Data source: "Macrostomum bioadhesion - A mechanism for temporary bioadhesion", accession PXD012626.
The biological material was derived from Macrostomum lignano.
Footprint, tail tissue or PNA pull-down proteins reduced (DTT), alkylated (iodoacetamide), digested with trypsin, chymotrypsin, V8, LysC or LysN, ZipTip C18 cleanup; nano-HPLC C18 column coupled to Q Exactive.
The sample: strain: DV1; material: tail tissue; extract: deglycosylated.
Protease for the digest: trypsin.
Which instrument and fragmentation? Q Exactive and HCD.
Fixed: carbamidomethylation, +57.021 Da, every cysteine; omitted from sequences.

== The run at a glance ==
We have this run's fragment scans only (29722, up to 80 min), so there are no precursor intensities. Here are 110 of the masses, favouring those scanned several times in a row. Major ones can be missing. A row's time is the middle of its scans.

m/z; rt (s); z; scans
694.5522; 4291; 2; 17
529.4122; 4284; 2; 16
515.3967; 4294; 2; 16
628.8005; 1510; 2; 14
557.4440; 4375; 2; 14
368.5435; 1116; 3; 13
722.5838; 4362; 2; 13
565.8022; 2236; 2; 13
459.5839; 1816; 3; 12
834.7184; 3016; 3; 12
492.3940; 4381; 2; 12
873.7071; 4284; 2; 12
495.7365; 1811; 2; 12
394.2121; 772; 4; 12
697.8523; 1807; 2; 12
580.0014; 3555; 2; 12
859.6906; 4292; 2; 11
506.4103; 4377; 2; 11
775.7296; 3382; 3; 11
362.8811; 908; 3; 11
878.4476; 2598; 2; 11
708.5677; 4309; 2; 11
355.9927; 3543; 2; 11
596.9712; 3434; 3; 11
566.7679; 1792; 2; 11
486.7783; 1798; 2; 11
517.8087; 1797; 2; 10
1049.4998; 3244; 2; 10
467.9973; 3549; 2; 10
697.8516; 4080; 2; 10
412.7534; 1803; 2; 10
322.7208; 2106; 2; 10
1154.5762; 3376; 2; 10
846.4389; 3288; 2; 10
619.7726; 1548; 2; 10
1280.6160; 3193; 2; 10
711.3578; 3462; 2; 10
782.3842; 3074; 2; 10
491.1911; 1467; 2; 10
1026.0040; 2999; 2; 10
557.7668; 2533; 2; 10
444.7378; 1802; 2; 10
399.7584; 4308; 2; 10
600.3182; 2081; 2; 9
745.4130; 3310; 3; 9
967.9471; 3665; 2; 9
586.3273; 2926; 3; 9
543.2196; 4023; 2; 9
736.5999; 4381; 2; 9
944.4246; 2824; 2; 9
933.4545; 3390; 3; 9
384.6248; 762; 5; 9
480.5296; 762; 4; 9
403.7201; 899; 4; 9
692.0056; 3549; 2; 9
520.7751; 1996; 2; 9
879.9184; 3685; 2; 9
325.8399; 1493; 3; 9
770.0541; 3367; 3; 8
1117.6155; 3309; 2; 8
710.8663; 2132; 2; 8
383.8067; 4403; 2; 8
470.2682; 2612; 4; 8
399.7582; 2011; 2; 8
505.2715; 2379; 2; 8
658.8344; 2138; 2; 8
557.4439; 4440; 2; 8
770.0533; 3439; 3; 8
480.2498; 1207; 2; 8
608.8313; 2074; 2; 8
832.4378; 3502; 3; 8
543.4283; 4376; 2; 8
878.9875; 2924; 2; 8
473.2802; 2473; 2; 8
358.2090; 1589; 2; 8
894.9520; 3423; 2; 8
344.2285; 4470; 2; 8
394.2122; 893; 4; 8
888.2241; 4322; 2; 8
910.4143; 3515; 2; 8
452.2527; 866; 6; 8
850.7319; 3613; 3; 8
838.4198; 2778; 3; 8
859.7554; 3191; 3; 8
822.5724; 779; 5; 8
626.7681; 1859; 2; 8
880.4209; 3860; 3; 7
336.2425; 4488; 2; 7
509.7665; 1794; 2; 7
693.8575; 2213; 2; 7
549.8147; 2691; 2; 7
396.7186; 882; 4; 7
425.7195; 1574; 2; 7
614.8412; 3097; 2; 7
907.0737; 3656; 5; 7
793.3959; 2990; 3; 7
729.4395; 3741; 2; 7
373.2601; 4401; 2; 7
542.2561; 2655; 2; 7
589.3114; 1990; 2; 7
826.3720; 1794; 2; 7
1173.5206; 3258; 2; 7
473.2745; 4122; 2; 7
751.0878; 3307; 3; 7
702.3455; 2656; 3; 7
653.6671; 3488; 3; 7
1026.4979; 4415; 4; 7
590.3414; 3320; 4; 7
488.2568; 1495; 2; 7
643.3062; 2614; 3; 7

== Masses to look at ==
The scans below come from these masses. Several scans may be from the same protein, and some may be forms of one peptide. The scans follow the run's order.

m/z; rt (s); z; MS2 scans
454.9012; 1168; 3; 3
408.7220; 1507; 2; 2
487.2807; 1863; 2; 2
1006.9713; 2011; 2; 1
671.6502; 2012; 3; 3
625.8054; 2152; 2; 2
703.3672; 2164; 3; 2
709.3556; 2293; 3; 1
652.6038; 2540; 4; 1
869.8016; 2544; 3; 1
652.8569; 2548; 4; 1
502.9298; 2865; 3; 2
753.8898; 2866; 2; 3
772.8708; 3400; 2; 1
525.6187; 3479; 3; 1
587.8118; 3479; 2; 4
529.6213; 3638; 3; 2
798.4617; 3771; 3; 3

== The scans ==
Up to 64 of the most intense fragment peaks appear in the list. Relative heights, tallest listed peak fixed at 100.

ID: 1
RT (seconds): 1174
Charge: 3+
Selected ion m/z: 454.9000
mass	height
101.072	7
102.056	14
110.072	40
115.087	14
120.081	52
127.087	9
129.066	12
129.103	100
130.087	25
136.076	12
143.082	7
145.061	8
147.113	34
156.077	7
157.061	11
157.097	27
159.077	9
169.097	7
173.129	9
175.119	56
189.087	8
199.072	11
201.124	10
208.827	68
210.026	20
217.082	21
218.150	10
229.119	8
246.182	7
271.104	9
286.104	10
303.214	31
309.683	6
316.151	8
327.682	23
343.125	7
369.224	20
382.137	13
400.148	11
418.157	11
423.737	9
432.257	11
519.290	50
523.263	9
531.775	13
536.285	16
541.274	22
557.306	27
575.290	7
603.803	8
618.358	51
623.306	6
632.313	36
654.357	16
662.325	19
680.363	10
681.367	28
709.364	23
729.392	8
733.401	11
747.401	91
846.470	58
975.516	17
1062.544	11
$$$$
Interpreted peaks: 175.119 [y1 +R]; 303.214 [y2 +K]; 432.257 [y3 +E]; 519.290 [y4 +S]; 618.358 [y5 +V]; 309.683 [y5 2+]; 747.401 [y6 +E]; 846.470 [y7 +V]; 423.737 [y7 2+]; 975.516 [y8 +E]; 1062.544 [y9 +S]; 531.775 [y9 2+]; 575.290 [y10 2+ +S]; 603.803 [y11 2+ +G]; 632.313 [y12 2+ +G]; 157.097 [b2 +VG]; 729.392 [y6-H2O]; 523.263 [y9-NH3 2+]; 623.306 [y12-H2O 2+]; 129.103 [a2]; 145.061 [int(GS)]; 189.087 [int(SE-CO)]; 199.072 [int(SE-H2O)]; 201.124 [int(EV-CO)]; 217.082 [int(SE)]; 229.119 [int(EV)]; 316.151 [int(SEV)]; 102.056 [imm(E)]
Matches:
1. VGGSSEVEVSEKR [0.99]
Likely co-fragmented peptide: RPAESPAPPTPSR (3+, m/z 454.91): 541.274 [b5]; 557.306 [y5]; 654.357 [y6]; 709.364 [b7]

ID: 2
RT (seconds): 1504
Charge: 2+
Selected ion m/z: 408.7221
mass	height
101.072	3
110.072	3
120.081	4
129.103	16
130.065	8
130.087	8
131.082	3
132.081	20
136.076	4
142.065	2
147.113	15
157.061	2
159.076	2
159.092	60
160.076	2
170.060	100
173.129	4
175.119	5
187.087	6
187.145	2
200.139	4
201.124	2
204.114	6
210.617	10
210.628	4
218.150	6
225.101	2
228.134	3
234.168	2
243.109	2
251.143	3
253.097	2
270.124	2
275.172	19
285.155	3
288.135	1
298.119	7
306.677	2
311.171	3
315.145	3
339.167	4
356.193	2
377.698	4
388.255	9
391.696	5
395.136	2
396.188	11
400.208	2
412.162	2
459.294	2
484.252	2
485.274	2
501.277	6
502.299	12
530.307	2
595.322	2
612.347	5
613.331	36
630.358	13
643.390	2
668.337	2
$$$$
Interpreted peaks: 147.113 [y1 +K]; 218.150 [y2 +A]; 275.172 [y3 +G]; 388.255 [y4 +I]; 502.299 [y5 +N]; 630.358 [y6 +Q]; 315.145 [b2 +WQ]; 129.103 [y1-H2O]; 130.087 [y1-NH3]; 200.139 [y2-H2O]; 201.124 [y2-NH3]; 485.274 [y5-NH3]; 613.331 [y6-NH3]; 298.119 [b2-NH3]; 412.162 [b3-NH3]; 400.208 [precursor-NH3 2+]; 228.134 [int(NI)]; 243.109 [int(QN)]; 285.155 [int(NIG)]; 356.193 [int(QNI)]; 101.072 [imm(Q)]; 159.092 [imm(W)]
Matches:
1. WQNIGAK [0.99]

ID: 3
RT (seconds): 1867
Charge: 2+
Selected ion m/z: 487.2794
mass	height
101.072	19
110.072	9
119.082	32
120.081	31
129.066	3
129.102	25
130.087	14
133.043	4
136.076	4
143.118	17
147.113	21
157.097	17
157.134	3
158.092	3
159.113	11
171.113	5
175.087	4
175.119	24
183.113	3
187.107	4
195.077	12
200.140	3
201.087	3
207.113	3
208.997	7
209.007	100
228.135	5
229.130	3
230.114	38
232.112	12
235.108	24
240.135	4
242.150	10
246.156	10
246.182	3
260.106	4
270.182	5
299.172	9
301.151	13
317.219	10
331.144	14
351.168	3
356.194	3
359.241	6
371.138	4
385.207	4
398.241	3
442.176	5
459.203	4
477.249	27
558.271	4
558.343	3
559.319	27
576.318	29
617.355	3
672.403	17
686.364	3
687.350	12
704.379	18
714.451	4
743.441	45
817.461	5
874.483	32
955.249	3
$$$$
Interpreted peaks: 147.113 [y1 +K]; 246.182 [y2 +V]; 317.219 [y3 +A]; 477.249 [y4 +C]; 576.318 [y5 +V]; 704.379 [y6 +Q]; 817.461 [y7 +L]; 874.483 [y8 +G]; 157.097 [b2 +VG]; 270.182 [b3 +L]; 398.241 [b4 +Q]; 130.087 [y1-NH3]; 687.350 [y6-NH3]; 129.102 [a2]; 299.172 [int(GLQ)]; 331.144 [int(VCA)]; 459.203 [int(QVCA)]; 101.072 [imm(Q)]; 133.043 [imm(C(cam))]
Matches:
1. VGLQVCAVK [0.99]

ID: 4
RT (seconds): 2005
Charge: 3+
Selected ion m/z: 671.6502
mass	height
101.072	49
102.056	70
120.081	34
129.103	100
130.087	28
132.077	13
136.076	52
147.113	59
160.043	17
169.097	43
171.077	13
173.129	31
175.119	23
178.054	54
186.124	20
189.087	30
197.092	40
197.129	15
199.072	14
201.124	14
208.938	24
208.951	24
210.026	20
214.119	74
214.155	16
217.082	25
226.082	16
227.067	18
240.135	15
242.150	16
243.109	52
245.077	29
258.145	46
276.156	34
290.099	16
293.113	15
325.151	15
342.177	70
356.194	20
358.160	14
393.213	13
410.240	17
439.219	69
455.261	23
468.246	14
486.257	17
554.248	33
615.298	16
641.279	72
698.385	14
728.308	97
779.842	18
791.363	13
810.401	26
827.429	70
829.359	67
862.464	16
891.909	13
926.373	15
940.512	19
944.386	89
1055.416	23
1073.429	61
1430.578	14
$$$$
Interpreted peaks: 147.113 [y1 +K]; 276.156 [y2 +E]; 439.219 [y3 +Y]; 554.248 [y4 +D]; 641.279 [y5 +S]; 728.308 [y6 +S]; 829.359 [y7 +T]; 944.386 [y8 +D]; 1073.429 [y9 +E]; 1430.578 [y12 +DEI]; 779.842 [y13 2+ +K]; 214.119 [b2 +VN]; 342.177 [b3 +Q]; 455.261 [b4 +I]; 698.385 [b6 +KD]; 827.429 [b7 +E]; 940.512 [b8 +I]; 129.103 [y1-H2O]; 130.087 [y1-NH3]; 258.145 [y2-H2O]; 926.373 [y8-H2O]; 1055.416 [y9-H2O]; 891.909 [y15-NH3 2+]; 197.092 [b2-NH3]; 325.151 [b3-NH3]; 810.401 [b7-NH3]; 186.124 [a2]; 171.077 [int(TS-H2O)]; 189.087 [int(TS)]; 199.072 [int(DT-H2O)]; 214.155 [int(QI-CO)]; 217.082 [int(DT)]; 227.067 [int(DE-H2O)]; 242.150 [int(QI)]; 243.109 [int(NQ)]; 245.077 [int(DE)]; 290.099 [int(SSD)]; 293.113 [int(YE)]; 356.194 [int(NQI)]; 358.160 [int(DEI)]; 486.257 [int(IKDE)]; 101.072 [imm(Q)]; 102.056 [imm(E)]; 136.076 [imm(Y)]
Matches:
1. VNQIKDEIEDTSSDYEK [0.99]

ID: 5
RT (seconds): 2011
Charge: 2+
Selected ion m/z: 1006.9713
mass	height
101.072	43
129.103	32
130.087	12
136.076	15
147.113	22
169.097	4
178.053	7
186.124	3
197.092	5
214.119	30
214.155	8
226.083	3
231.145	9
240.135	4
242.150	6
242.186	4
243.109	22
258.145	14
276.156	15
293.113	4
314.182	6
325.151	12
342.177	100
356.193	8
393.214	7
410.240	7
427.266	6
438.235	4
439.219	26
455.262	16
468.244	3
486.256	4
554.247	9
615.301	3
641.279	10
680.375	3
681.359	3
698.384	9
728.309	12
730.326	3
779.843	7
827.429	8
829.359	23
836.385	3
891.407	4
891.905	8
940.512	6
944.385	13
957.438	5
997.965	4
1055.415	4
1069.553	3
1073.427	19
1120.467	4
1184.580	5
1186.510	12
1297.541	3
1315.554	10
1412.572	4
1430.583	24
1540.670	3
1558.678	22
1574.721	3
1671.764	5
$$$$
Same neutral mass as scan 4, in a different charge state and at about the same time. Shared peaks include that scan's y4, y5, y6, y7, y8, y9, y12 and y13 2+.
Interpreted peaks: 147.113 [y1 +K]; 276.156 [y2 +E]; 439.219 [y3 +Y]; 554.247 [y4 +D]; 641.279 [y5 +S]; 728.309 [y6 +S]; 829.359 [y7 +T]; 944.385 [y8 +D]; 1073.427 [y9 +E]; 1186.510 [y10 +I]; 1315.554 [y11 +E]; 1430.583 [y12 +D]; 1558.678 [y13 +K]; 779.843 [y13 2+]; 1671.764 [y14 +I]; 836.385 [y14 2+]; 957.438 [y16 2+ +NQ]; 214.119 [b2 +VN]; 342.177 [b3 +Q]; 455.262 [b4 +I]; 698.384 [b6 +KD]; 827.429 [b7 +E]; 940.512 [b8 +I]; 1069.553 [b9 +E]; 1184.580 [b10 +D]; 1574.721 [b14]; 129.103 [y1-H2O]; 130.087 [y1-NH3]; 258.145 [y2-H2O]; 1055.415 [y9-H2O]; 1297.541 [y11-H2O]; 1412.572 [y12-H2O]; 1540.670 [y13-H2O]; 891.407 [y15-H2O 2+]; 891.905 [y15-NH3 2+]; 197.092 [b2-NH3]; 325.151 [b3-NH3]; 438.235 [b4-NH3]; 680.375 [b6-H2O]; 681.359 [b6-NH3]; 186.124 [a2]; 314.182 [a3]; 427.266 [a4]; 997.965 [precursor-H2O 2+]; 214.155 [int(QI-CO)]; 242.150 [int(QI)]; 242.186 [int(IK)]; 243.109 [int(NQ)]; 293.113 [int(YE)]; 356.193 [int(NQI)]; 486.256 [int(IKDE)]; 101.072 [imm(Q)]; 136.076 [imm(Y)]
Matches:
1. VNQIKDEIEDTSSDYEK [0.99]

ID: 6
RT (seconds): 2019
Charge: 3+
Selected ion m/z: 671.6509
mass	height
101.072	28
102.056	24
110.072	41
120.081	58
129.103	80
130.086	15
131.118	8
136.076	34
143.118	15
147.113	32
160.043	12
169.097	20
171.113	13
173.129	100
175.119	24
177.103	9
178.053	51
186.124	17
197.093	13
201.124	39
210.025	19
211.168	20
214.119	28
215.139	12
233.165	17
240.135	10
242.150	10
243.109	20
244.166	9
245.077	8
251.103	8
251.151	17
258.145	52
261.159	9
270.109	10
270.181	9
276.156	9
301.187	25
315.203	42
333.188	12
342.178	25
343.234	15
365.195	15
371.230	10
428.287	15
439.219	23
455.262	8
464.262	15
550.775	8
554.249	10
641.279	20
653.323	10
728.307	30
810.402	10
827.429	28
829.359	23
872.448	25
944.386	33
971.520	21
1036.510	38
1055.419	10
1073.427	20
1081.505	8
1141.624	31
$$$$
Same precursor as scan 4 and at about the same time. Recurring here: that scan's y2, y3, y4, y5, y6, y7, y8 and y9.
Interpreted peaks: 147.113 [y1 +K]; 276.156 [y2 +E]; 439.219 [y3 +Y]; 554.249 [y4 +D]; 641.279 [y5 +S]; 728.307 [y6 +S]; 829.359 [y7 +T]; 944.386 [y8 +D]; 1073.427 [y9 +E]; 214.119 [b2 +VN]; 342.178 [b3 +Q]; 455.262 [b4 +I]; 827.429 [b7 +KDE]; 129.103 [y1-H2O]; 130.086 [y1-NH3]; 258.145 [y2-H2O]; 1055.419 [y9-H2O]; 197.093 [b2-NH3]; 810.402 [b7-NH3]; 186.124 [a2]; 101.072 [imm(Q)]; 102.056 [imm(E)]; 136.076 [imm(Y)]
Matches:
1. VNQIKDEIEDTSSDYEK [0.99]

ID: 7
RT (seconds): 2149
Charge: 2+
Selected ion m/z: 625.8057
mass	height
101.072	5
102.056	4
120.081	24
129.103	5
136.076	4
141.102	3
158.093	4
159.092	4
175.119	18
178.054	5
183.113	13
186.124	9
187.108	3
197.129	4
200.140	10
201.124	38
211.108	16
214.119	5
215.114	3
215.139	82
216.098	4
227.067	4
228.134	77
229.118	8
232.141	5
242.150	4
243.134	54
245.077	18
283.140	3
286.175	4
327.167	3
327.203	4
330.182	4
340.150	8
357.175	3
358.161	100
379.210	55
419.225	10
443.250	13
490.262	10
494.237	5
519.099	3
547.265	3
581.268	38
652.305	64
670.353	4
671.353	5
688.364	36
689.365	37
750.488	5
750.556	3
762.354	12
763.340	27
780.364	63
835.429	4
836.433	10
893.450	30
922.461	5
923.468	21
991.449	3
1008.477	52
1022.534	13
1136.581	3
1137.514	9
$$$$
Interpreted peaks: 175.119 [y1 +R]; 232.141 [y2 +G]; 379.210 [y3 +F]; 494.237 [y4 +D]; 581.268 [y5 +S]; 652.305 [y6 +A]; 780.364 [y7 +Q]; 893.450 [y8 +I]; 1008.477 [y9 +D]; 1137.514 [y10 +E]; 243.134 [b2 +LE]; 358.161 [b3 +D]; 158.093 [y1-NH3]; 215.114 [y2-NH3]; 762.354 [y7-H2O]; 763.340 [y7-NH3]; 991.449 [y9-NH3]; 340.150 [b3-H2O]; 215.139 [a2]; 201.124 [int(DI-CO)]; 227.067 [int(ED-H2O)]; 229.118 [int(DI)]; 242.150 [int(IQ)]; 245.077 [int(ED)]; 357.175 [int(DIQ)]; 101.072 [imm(Q)]; 102.056 [imm(E)]; 120.081 [imm(F)]
Matches:
1. LEDIQASDFGR [0.99]
Likely co-fragmented peptide: INVSFPTAGSQK (2+, m/z 624.83): 228.134 [b2]; 327.203 [b3]; 419.225 [y4]; 490.262 [y5]; 688.364 [y7]; 835.429 [y8]; 922.461 [y9]

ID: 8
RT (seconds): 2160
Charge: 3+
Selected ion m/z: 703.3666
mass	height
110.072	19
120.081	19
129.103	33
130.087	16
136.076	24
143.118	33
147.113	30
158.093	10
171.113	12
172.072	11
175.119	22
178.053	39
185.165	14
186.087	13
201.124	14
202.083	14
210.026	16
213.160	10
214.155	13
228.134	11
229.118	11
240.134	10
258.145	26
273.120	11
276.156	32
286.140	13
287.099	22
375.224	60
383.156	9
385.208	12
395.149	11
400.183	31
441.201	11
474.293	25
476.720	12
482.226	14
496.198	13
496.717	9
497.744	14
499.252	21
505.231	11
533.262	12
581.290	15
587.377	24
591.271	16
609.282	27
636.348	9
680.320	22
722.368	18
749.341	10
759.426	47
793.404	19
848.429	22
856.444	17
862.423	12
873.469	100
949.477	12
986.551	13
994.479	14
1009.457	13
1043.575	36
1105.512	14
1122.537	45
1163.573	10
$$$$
Interpreted peaks: 147.113 [y1 +K]; 276.156 [y2 +E]; 375.224 [y3 +V]; 474.293 [y4 +V]; 587.377 [y5 +L]; 759.426 [y7 +GD]; 873.469 [y8 +N]; 986.551 [y9 +I]; 1043.575 [y10 +G]; 949.477 [y18 2+]; 609.282 [b5]; 722.368 [b6 +I]; 793.404 [b7 +A]; 994.479 [b9 +SN]; 497.744 [b9 2+]; 533.262 [b10 2+ +A]; 1122.537 [b11 +G]; 129.103 [y1-H2O]; 130.087 [y1-NH3]; 258.145 [y2-H2O]; 856.444 [y8-NH3]; 591.271 [b5-H2O]; 862.423 [b8-H2O]; 1105.512 [b11-NH3]; 581.290 [a5]; 143.118 [int(GI-CO)]; 158.093 [int(NA-CO)]; 171.113 [int(GI)]; 172.072 [int(NG)]; 185.165 [int(LV-CO)]; 186.087 [int(NA)]; 201.124 [int(DL-CO)]; 202.083 [int(SN)]; 213.160 [int(LV)]; 228.134 [int(IN)]; 229.118 [int(DL)]; 273.120 [int(ASN)]; 286.140 [int(GDL)]; 287.099 [int(NGD)]; 385.208 [int(GDLV)]; 395.149 [int(PCH)]; 400.183 [int(INGD)]; 496.198 [int(PCHT)]; 680.320 [int(PCHTIA)]; 110.072 [imm(H)]
Matches:
1. IPCHTIASNAGINGDLVVEK [0.99]

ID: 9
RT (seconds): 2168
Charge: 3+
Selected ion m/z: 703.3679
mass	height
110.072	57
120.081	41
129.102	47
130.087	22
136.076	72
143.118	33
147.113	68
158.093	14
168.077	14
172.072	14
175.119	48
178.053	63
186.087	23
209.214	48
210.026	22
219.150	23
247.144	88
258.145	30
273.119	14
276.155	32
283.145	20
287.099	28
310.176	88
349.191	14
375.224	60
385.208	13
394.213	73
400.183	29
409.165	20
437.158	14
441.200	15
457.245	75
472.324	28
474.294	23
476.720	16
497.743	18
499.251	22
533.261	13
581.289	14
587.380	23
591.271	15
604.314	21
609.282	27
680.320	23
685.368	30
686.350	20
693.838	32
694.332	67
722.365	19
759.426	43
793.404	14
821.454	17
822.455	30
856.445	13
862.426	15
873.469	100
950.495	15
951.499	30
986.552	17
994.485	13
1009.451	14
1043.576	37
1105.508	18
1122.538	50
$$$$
The same precursor as scan 8 and at about the same time. Recurring here: scan 8's y2, y3, y4, y5, y7, y8, y9 and y10.
Interpreted peaks: 147.113 [y1 +K]; 276.155 [y2 +E]; 375.224 [y3 +V]; 474.294 [y4 +V]; 587.380 [y5 +L]; 759.426 [y7 +GD]; 873.469 [y8 +N]; 986.552 [y9 +I]; 1043.576 [y10 +G]; 609.282 [b5]; 722.365 [b6 +I]; 793.404 [b7 +A]; 994.485 [b9 +SN]; 497.743 [b9 2+]; 533.261 [b10 2+ +A]; 1122.538 [b11 +G]; 129.102 [y1-H2O]; 130.087 [y1-NH3]; 258.145 [y2-H2O]; 856.445 [y8-NH3]; 591.271 [b5-H2O]; 862.426 [b8-H2O]; 1105.508 [b11-NH3]; 581.289 [a5]; 273.119 [int(ASN)]; 287.099 [int(NGD)]; 385.208 [int(GDLV)]; 400.183 [int(INGD)]; 680.320 [int(PCHTIA)]; 110.072 [imm(H)]
Matches:
1. IPCHTIASNAGINGDLVVEK [0.99]

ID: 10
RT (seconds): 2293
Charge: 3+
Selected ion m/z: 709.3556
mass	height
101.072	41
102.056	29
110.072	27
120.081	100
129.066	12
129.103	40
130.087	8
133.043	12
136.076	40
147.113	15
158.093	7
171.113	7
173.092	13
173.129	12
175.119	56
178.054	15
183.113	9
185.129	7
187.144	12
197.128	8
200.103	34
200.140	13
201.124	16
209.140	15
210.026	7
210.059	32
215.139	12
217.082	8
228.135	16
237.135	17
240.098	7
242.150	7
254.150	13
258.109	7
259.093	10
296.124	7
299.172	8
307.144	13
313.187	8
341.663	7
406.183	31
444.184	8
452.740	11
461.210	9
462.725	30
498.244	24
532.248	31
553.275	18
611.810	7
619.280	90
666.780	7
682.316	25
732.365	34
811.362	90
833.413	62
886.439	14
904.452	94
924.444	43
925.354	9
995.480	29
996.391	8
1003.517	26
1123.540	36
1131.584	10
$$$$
Interpreted peaks: 175.119 [y1 +R]; 461.210 [y4 +NGD]; 532.248 [y5 +A]; 619.280 [y6 +S]; 732.365 [y7 +I]; 833.413 [y8 +T]; 904.452 [y9 +A]; 1003.517 [y10 +V]; 1131.584 [y11 +Q]; 237.135 [b2 +HV]; 553.275 [b5 +STQ]; 682.316 [b6 +E]; 341.663 [b6 2+]; 811.362 [b7 +E]; 406.183 [b7 2+]; 924.444 [b8 +I]; 462.725 [b8 2+]; 995.480 [b9 +A]; 498.244 [b9 2+]; 1123.540 [b10 +Q]; 611.810 [b11 2+ +V]; 158.093 [y1-NH3]; 444.184 [y4-NH3]; 886.439 [y9-H2O]; 209.140 [a2]; 171.113 [int(VA)]; 173.092 [int(AT)]; 173.129 [int(IS-CO)]; 183.113 [int(IS-H2O)]; 185.129 [int(IA)]; 187.144 [int(TI-CO)]; 197.128 [int(TI-H2O)]; 200.103 [int(AQ)]; 200.140 [int(QV-CO)]; 201.124 [int(IS)]; 215.139 [int(TI)]; 228.135 [int(QV)]; 240.098 [int(QE-H2O)]; 258.109 [int(QE)]; 259.093 [int(EE)]; 299.172 [int(AQV)]; 313.187 [int(IAQ)]; 101.072 [imm(Q)]; 102.056 [imm(E)]; 110.072 [imm(H)]
Matches:
1. HVSTQEEIAQVATISANGDR [0.99]

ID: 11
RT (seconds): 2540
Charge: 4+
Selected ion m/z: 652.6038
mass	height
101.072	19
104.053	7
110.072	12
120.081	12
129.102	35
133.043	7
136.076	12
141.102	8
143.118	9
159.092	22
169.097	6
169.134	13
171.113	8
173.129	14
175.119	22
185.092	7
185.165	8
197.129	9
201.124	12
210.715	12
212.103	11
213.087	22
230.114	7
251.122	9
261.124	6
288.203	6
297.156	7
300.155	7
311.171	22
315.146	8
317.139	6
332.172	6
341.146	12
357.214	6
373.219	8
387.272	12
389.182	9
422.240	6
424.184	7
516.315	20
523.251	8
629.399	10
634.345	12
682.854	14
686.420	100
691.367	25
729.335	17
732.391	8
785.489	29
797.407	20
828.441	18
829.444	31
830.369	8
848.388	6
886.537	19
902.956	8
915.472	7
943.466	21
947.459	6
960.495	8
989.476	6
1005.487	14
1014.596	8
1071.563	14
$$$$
Interpreted peaks: 175.119 [y1 +R]; 387.272 [y3 +IV]; 516.315 [y4 +E]; 629.399 [y5 +I]; 686.420 [y6 +G]; 785.489 [y7 +V]; 886.537 [y8 +T]; 1014.596 [y9 +Q]; 317.139 [b2 +CR]; 729.335 [b6]; 943.466 [b8 +TL]; 1071.563 [b9 +K]; 634.345 [b11 2+ +PV]; 691.367 [b12 2+ +N]; 797.407 [b14 2+ +PD]; 682.854 [b12-NH3 2+]; 902.956 [b16-H2O 2+]; 133.043 [a1]; 915.472 [a8]; 143.118 [int(GI-CO)]; 169.134 [int(PV-CO)]; 171.113 [int(GI)]; 173.129 [int(SL-CO)]; 185.092 [int(PS)]; 197.129 [int(PV)]; 201.124 [int(SL)]; 212.103 [int(NP)]; 213.087 [int(PD)]; 230.114 [int(QT)]; 300.155 [int(GIE)]; 311.171 [int(PVN)]; 341.146 [int(PDQ)]; 523.251 [int(PVNPD)]; 101.072 [imm(Q)]
Matches:
1. CRPSLDTLKPVNPDQTVGIEIVR [0.99]

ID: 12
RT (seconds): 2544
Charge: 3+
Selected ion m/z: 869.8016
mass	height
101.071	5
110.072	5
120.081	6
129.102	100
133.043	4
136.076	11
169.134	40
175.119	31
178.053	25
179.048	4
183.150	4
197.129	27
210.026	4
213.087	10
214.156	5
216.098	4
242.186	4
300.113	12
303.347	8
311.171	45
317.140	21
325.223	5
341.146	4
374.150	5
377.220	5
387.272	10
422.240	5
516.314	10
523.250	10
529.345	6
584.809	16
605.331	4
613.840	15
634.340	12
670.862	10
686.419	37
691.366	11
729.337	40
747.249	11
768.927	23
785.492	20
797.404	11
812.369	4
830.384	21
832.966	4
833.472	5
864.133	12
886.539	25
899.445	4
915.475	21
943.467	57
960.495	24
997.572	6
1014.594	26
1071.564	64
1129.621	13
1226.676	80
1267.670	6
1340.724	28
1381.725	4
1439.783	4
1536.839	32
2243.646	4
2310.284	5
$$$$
The same neutral mass as scan 11, at another charge and at about the same time. The peaks in common include scan 11's b14 2+, y1, y3, y4, y6, y7, y8 and y9.
Interpreted peaks: 175.119 [y1 +R]; 387.272 [y3 +IV]; 516.314 [y4 +E]; 686.419 [y6 +GI]; 785.492 [y7 +V]; 886.539 [y8 +T]; 1014.594 [y9 +Q]; 1129.621 [y10 +D]; 1226.676 [y11 +P]; 613.840 [y11 2+]; 1340.724 [y12 +N]; 670.862 [y12 2+]; 1439.783 [y13 +V]; 1536.839 [y14 +P]; 768.927 [y14 2+]; 832.966 [y15 2+ +K]; 317.140 [b2 +CR]; 729.337 [b6]; 830.384 [b7 +T]; 943.467 [b8 +L]; 1071.564 [b9 +K]; 584.809 [b10 2+ +P]; 1267.670 [b11 +V]; 634.340 [b11 2+]; 1381.725 [b12 +N]; 691.366 [b12 2+]; 797.404 [b14 2+ +PD]; 997.572 [y9-NH3]; 605.331 [y11-NH3 2+]; 300.113 [b2-NH3]; 812.369 [b7-H2O]; 133.043 [a1]; 915.475 [a8]; 864.133 [precursor-NH3 3+]; 169.134 [int(PV-CO)]; 197.129 [int(PV)]; 213.087 [int(PD)]; 242.186 [int(LK)]; 311.171 [int(PVN)]; 325.223 [int(KPV)]; 341.146 [int(PDQ)]; 523.250 [int(PVNPD)]; 101.071 [imm(Q)]; 833.472 [y15 2+ isotope]
Matches:
1. CRPSLDTLKPVNPDQTVGIEIVR [0.99]

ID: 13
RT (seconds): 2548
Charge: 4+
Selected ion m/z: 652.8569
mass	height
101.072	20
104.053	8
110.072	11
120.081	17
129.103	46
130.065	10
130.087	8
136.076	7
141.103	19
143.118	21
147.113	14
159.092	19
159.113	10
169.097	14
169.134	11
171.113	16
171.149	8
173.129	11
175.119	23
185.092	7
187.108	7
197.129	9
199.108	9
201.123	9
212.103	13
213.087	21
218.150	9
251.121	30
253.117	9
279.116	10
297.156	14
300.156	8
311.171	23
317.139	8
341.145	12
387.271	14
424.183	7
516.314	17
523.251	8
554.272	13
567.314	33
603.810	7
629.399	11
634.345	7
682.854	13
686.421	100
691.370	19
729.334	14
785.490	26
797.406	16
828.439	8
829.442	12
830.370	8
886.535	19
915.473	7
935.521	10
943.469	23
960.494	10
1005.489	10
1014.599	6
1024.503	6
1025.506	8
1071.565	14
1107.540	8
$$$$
Interpreted peaks: 175.119 [y1 +R]; 387.271 [y3 +IV]; 516.314 [y4 +E]; 629.399 [y5 +I]; 686.421 [y6 +G]; 785.490 [y7 +V]; 886.535 [y8 +T]; 1014.599 [y9 +Q]; 317.139 [b2 +CR]; 729.334 [b6]; 943.469 [b8 +TL]; 1071.565 [b9 +K]; 634.345 [b11 2+ +PV]; 691.370 [b12 2+ +N]; 797.406 [b14 2+ +PD]; 682.854 [b12-NH3 2+]; 915.473 [a8]; 300.156 [int(GIE)]; 311.171 [int(PVN)]; 341.145 [int(PDQ)]; 523.251 [int(PVNPD)]; 101.072 [imm(Q)]
Matches:
1. CRPSLDTLKPVNPDQTVGIEIVR via the M+1 peak [0.99]

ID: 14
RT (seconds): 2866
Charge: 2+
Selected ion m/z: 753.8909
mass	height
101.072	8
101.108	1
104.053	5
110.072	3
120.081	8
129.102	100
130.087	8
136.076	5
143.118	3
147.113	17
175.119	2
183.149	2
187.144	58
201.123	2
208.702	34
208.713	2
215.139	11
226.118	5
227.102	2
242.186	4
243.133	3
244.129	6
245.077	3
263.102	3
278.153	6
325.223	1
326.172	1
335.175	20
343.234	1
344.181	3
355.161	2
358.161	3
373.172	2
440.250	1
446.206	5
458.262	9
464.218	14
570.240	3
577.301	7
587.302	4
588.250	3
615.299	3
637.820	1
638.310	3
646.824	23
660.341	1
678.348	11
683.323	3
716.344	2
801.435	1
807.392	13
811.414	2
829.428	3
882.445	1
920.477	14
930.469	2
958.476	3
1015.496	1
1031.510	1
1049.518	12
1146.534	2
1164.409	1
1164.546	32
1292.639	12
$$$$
Interpreted peaks: 147.113 [y1 +K]; 278.153 [y2 +M]; 335.175 [y3 +G]; 464.218 [y4 +E]; 577.301 [y5 +I]; 678.348 [y6 +T]; 807.392 [y7 +E]; 920.477 [y8 +L]; 1049.518 [y9 +E]; 1164.546 [y10 +D]; 1292.639 [y11 +K]; 646.824 [y11 2+]; 215.139 [b2 +TL]; 343.234 [b3 +K]; 458.262 [b4 +D]; 587.302 [b5 +E]; 829.428 [b7 +LE]; 129.102 [y1-H2O]; 130.087 [y1-NH3]; 446.206 [y4-H2O]; 660.341 [y6-H2O]; 1031.510 [y9-H2O]; 1146.534 [y10-H2O]; 637.820 [y11-H2O 2+]; 638.310 [y11-NH3 2+]; 325.223 [b3-H2O]; 440.250 [b4-H2O]; 811.414 [b7-H2O]; 187.144 [a2]; 801.435 [a7]; 242.186 [int(LK)]; 243.133 [int(EL)]; 244.129 [int(KD)]; 245.077 [int(DE)]; 326.172 [int(LET-H2O)]; 344.181 [int(LET)]; 355.161 [int(KDE-H2O)]; 358.161 [int(DEL)]; 373.172 [int(KDE)]; 101.108 [imm(K)]; 104.053 [imm(M)]
Matches:
1. TLKDELETIEGMK [0.99]

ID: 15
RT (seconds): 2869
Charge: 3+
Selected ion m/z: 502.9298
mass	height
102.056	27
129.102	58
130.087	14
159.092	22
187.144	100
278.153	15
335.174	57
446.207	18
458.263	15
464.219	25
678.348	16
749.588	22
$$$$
The same neutral mass as scan 14, at another charge and at about the same time. Shared peaks include scan 14's b4, y2, y3, y4 and y6.
Interpreted peaks: 278.153 [y2 +MK]; 335.174 [y3 +G]; 464.219 [y4 +E]; 678.348 [y6 +TI]; 458.263 [b4]; 129.102 [y1-H2O]; 130.087 [y1-NH3]; 446.207 [y4-H2O]; 187.144 [a2]; 102.056 [imm(E)]
Matches:
1. TLKDELETIEGMK [0.90]

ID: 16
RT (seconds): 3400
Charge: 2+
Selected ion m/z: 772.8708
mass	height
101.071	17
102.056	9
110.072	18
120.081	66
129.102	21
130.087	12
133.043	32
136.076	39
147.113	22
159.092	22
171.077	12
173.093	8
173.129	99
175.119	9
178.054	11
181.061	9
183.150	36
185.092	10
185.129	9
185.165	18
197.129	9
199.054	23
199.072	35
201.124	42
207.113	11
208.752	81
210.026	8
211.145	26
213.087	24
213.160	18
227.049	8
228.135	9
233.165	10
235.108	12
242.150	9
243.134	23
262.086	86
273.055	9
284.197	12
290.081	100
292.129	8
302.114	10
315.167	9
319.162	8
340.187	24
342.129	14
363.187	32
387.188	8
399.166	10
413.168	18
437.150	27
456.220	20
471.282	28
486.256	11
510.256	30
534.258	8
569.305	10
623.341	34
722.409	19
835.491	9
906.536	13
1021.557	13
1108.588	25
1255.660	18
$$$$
Interpreted peaks: 147.113 [y1 +K]; 363.187 [y3 +SE]; 510.256 [y4 +F]; 623.341 [y5 +L]; 722.409 [y6 +V]; 835.491 [y7 +L]; 906.536 [y8 +A]; 1021.557 [y9 +D]; 1108.588 [y10 +S]; 1255.660 [y11 +F]; 290.081 [b2 +CE]; 437.150 [b3 +F]; 129.102 [y1-H2O]; 130.087 [y1-NH3]; 133.043 [a1]; 262.086 [a2]; 284.197 [int(ALV)]; 387.188 [int(SDAL)]; 102.056 [imm(E)]; 120.081 [imm(F)]
Matches:
1. CEFSDALVLFSEK [0.99]

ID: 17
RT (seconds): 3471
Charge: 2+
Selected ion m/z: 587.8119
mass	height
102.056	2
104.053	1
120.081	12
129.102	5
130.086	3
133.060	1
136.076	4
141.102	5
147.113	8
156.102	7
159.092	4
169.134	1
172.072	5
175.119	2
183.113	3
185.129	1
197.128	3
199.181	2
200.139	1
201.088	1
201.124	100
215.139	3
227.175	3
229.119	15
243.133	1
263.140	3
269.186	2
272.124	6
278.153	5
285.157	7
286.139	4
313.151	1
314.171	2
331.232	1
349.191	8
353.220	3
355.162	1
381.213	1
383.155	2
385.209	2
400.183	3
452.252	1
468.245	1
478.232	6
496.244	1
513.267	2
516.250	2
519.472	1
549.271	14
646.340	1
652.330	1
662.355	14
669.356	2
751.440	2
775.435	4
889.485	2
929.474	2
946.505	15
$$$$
Interpreted peaks: 147.113 [y1 +K]; 278.153 [y2 +M]; 349.191 [y3 +A]; 478.232 [y4 +E]; 549.271 [y5 +A]; 662.355 [y6 +I]; 775.435 [y7 +L]; 889.485 [y8 +N]; 946.505 [y9 +G]; 229.119 [b2 +DI]; 286.139 [b3 +G]; 400.183 [b4 +N]; 513.267 [b5 +L]; 129.102 [y1-H2O]; 130.086 [y1-NH3]; 929.474 [y9-NH3]; 383.155 [b4-NH3]; 496.244 [b5-NH3]; 201.124 [a2]; 172.072 [int(GN)]; 185.129 [int(IA)]; 199.181 [int(LI-CO)]; 201.088 [int(AE)]; 227.175 [int(LI)]; 272.124 [int(AEA)]; 285.157 [int(IGN)]; 314.171 [int(IAE)]; 385.209 [int(IAEA)]; 102.056 [imm(E)]; 104.053 [imm(M)]
Matches:
1. DIGNLIAEAMK [0.99]

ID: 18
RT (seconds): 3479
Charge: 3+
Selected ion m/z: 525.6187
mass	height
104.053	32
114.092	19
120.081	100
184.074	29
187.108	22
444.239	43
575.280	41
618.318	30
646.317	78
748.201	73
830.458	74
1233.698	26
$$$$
Interpreted peaks: 830.458 [y8]; 444.239 [b4]; 575.280 [b5 +M]; 646.317 [b6 +A]; 618.318 [a6]; 104.053 [imm(M)]
Matches:
1. RGVMMAVDAVVDALK [0.90]

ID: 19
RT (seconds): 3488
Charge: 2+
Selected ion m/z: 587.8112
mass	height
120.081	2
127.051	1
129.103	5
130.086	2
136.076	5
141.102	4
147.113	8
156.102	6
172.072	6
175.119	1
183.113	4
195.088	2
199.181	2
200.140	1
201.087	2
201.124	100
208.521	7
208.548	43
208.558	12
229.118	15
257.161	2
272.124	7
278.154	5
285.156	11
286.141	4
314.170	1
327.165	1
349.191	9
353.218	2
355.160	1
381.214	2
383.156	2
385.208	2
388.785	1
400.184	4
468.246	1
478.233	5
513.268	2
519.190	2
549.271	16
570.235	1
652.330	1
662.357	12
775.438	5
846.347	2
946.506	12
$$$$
Same precursor as scan 17 and at about the same time. Shared peaks include scan 17's y1, y2, y3, y4, y5, y6, y7 and y9.
Interpreted peaks: 147.113 [y1 +K]; 278.154 [y2 +M]; 349.191 [y3 +A]; 478.233 [y4 +E]; 549.271 [y5 +A]; 662.357 [y6 +I]; 775.438 [y7 +L]; 946.506 [y9 +GN]; 229.118 [b2 +DI]; 286.141 [b3 +G]; 400.184 [b4 +N]; 513.268 [b5 +L]; 129.103 [y1-H2O]; 130.086 [y1-NH3]; 383.156 [b4-NH3]; 201.124 [a2]; 172.072 [int(GN)]; 201.087 [int(AE)]; 272.124 [int(AEA)]; 285.156 [int(IGN)]; 314.170 [int(IAE)]; 385.208 [int(IAEA)]
Matches:
1. DIGNLIAEAMK [0.99]

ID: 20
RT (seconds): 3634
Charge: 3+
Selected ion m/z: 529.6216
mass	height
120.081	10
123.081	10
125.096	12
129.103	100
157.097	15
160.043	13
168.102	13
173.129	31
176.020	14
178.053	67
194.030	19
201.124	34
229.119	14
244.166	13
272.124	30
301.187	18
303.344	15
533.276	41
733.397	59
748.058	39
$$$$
Interpreted peaks: 244.166 [y2 +PK]; 301.187 [y3 +G]; 533.276 [y5 +TM]; 733.397 [y7 +SI]; 157.097 [b2 +GV]; 272.124 [b3 +D]; 129.103 [a2]; 173.129 [int(SI-CO)]; 201.124 [int(SI)]; 229.119 [int(DI)]
Matches:
1. GVDILADAVSITMGPK [0.90]

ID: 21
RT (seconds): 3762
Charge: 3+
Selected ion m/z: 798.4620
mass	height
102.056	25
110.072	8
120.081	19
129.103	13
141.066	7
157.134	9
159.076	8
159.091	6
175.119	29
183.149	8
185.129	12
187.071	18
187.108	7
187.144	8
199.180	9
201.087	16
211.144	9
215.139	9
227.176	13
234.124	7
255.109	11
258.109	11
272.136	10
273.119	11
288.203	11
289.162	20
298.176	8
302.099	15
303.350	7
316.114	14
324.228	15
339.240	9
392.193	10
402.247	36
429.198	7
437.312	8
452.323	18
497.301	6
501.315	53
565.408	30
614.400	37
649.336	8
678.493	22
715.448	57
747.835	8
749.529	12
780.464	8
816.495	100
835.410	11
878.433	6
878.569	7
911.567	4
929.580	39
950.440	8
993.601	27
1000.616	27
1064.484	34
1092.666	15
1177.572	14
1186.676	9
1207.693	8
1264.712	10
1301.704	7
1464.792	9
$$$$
Interpreted peaks: 175.119 [y1 +R]; 289.162 [y2 +N]; 402.247 [y3 +L]; 501.315 [y4 +V]; 614.400 [y5 +L]; 715.448 [y6 +T]; 816.495 [y7 +T]; 929.580 [y8 +L]; 1000.616 [y9 +A]; 1186.676 [y11 +GE]; 1301.704 [y12 +D]; 339.240 [b3 +KPL]; 452.323 [b4 +L]; 565.408 [b5 +I]; 678.493 [b6 +I]; 749.529 [b7 +A]; 878.569 [b8 +E]; 993.601 [b9 +D]; 497.301 [b9 2+]; 1092.666 [b10 +V]; 1207.693 [b11 +D]; 1264.712 [b12 +G]; 1464.792 [b14 +EA]; 272.136 [y2-NH3]; 911.567 [y8-H2O]; 157.134 [int(IA-CO)]; 159.076 [int(GE-CO)]; 183.149 [int(PL-CO)]; 185.129 [int(IA)]; 187.071 [int(GE)]; 187.144 [int(LT-CO)]; 199.180 [int(LL-CO)]; 201.087 [int(AE)]; 211.144 [int(PL)]; 215.139 [int(LT)]; 227.176 [int(LL)]; 258.109 [int(GEA)]; 302.099 [int(DGE)]; 316.114 [int(AED)]; 324.228 [int(PLL)]; 429.198 [int(IAED)]; 437.312 [int(PLLI)]; 102.056 [imm(E)]
Matches:
1. KPLLIIAEDVDGEALTTLVLNR [0.99]

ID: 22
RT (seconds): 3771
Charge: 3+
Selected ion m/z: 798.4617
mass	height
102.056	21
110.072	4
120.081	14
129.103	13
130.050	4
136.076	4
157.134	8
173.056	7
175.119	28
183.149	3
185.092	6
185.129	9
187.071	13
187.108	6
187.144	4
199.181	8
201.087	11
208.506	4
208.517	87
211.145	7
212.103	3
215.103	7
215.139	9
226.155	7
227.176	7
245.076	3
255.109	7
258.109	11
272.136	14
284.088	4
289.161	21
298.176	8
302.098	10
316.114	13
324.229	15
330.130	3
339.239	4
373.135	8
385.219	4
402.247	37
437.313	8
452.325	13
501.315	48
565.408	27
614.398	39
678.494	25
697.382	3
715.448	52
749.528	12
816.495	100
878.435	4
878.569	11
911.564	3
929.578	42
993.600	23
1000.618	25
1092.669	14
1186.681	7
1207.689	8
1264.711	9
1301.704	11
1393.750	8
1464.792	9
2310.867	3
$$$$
Same precursor as scan 21 and at about the same time. Recurring here: scan 21's y4, y5, y6, y7, y8, y9, y11 and y12.
Interpreted peaks: 175.119 [y1 +R]; 289.161 [y2 +N]; 402.247 [y3 +L]; 501.315 [y4 +V]; 614.398 [y5 +L]; 715.448 [y6 +T]; 816.495 [y7 +T]; 929.578 [y8 +L]; 1000.618 [y9 +A]; 1186.681 [y11 +GE]; 1301.704 [y12 +D]; 226.155 [b2 +KP]; 339.239 [b3 +L]; 452.325 [b4 +L]; 565.408 [b5 +I]; 678.494 [b6 +I]; 749.528 [b7 +A]; 878.569 [b8 +E]; 993.600 [b9 +D]; 1092.669 [b10 +V]; 1207.689 [b11 +D]; 1264.711 [b12 +G]; 1393.750 [b13 +E]; 697.382 [b13 2+]; 1464.792 [b14 +A]; 272.136 [y2-NH3]; 385.219 [y3-NH3]; 911.564 [y8-H2O]; 157.134 [int(IA-CO)]; 173.056 [int(DG)]; 183.149 [int(PL-CO)]; 185.129 [int(IA)]; 187.071 [int(GE)]; 187.108 [int(DV-CO)]; 187.144 [int(LT-CO)]; 199.181 [int(LL-CO)]; 201.087 [int(AE)]; 211.145 [int(PL)]; 215.103 [int(DV)]; 215.139 [int(LT)]; 227.176 [int(LL)]; 245.076 [int(ED)]; 258.109 [int(GEA)]; 284.088 [int(DGE-H2O)]; 302.098 [int(DGE)]; 316.114 [int(AED)]; 324.229 [int(PLL)]; 330.130 [int(DVD)]; 373.135 [int(DGEA)]; 437.313 [int(PLLI)]; 102.056 [imm(E)]
Matches:
1. KPLLIIAEDVDGEALTTLVLNR [0.99]

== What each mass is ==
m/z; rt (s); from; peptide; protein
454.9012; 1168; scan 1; VGGSSEVEVSEKR; Heat shock protein 60 (A0A1I8JF38)
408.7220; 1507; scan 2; WQNIGAK; Heat shock protein 60 (A0A1I8JF38)
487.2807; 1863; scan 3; VGLQVCAVK; Heat shock protein 60 (A0A1I8JF38)
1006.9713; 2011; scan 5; VNQIKDEIEDTSSDYEK; Heat shock protein 60 (A0A1I8JF38)
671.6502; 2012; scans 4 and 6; VNQIKDEIEDTSSDYEK; Heat shock protein 60 (A0A1I8JF38)
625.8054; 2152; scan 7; LEDIQASDFGR; Heat shock protein 60 (A0A1I8JF38)
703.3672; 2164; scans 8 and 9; IPCHTIASNAGINGDLVVEK; Heat shock protein 60 (A0A1I8JF38)
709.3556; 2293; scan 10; HVSTQEEIAQVATISANGDR; Heat shock protein 60 (A0A1I8JF38)
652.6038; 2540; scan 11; CRPSLDTLKPVNPDQTVGIEIVR; Heat shock protein 60 (A0A1I8JF38)
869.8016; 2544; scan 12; CRPSLDTLKPVNPDQTVGIEIVR; Heat shock protein 60 (A0A1I8JF38)
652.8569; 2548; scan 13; CRPSLDTLKPVNPDQTVGIEIVR via the M+1 peak; Heat shock protein 60 (A0A1I8JF38)
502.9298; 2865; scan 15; TLKDELETIEGMK; Heat shock protein 60 (A0A1I8JF38)
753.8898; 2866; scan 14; TLKDELETIEGMK; Heat shock protein 60 (A0A1I8JF38)
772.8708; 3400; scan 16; CEFSDALVLFSEK; Heat shock protein 60 (A0A1I8JF38)
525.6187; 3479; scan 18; RGVMMAVDAVVDALK; Heat shock protein 60 (A0A1I8JF38)
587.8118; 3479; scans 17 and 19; DIGNLIAEAMK; Heat shock protein 60 (A0A1I8JF38)
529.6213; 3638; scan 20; GVDILADAVSITMGPK; Heat shock protein 60 (A0A1I8JF38)
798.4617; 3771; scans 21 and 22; KPLLIIAEDVDGEALTTLVLNR; Heat shock protein 60 (A0A1I8JF38)

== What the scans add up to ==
- Scans 1, 2, 3, 4, 5, 6, 7, 8, 9, 10, 11, 12, 13, 14, 15, 16, 17, 18, 19, 20, 21 and 22: 14 peptides of Heat shock protein 60 (A0A1I8JF38). These scans cover residues 46-61, 93-99, 145-159, 164-194, 209-221, 240-252, 272-293, 296-304, 337-347, 374-390, 409-421, 450-472 and 477-496 of its 584 residues.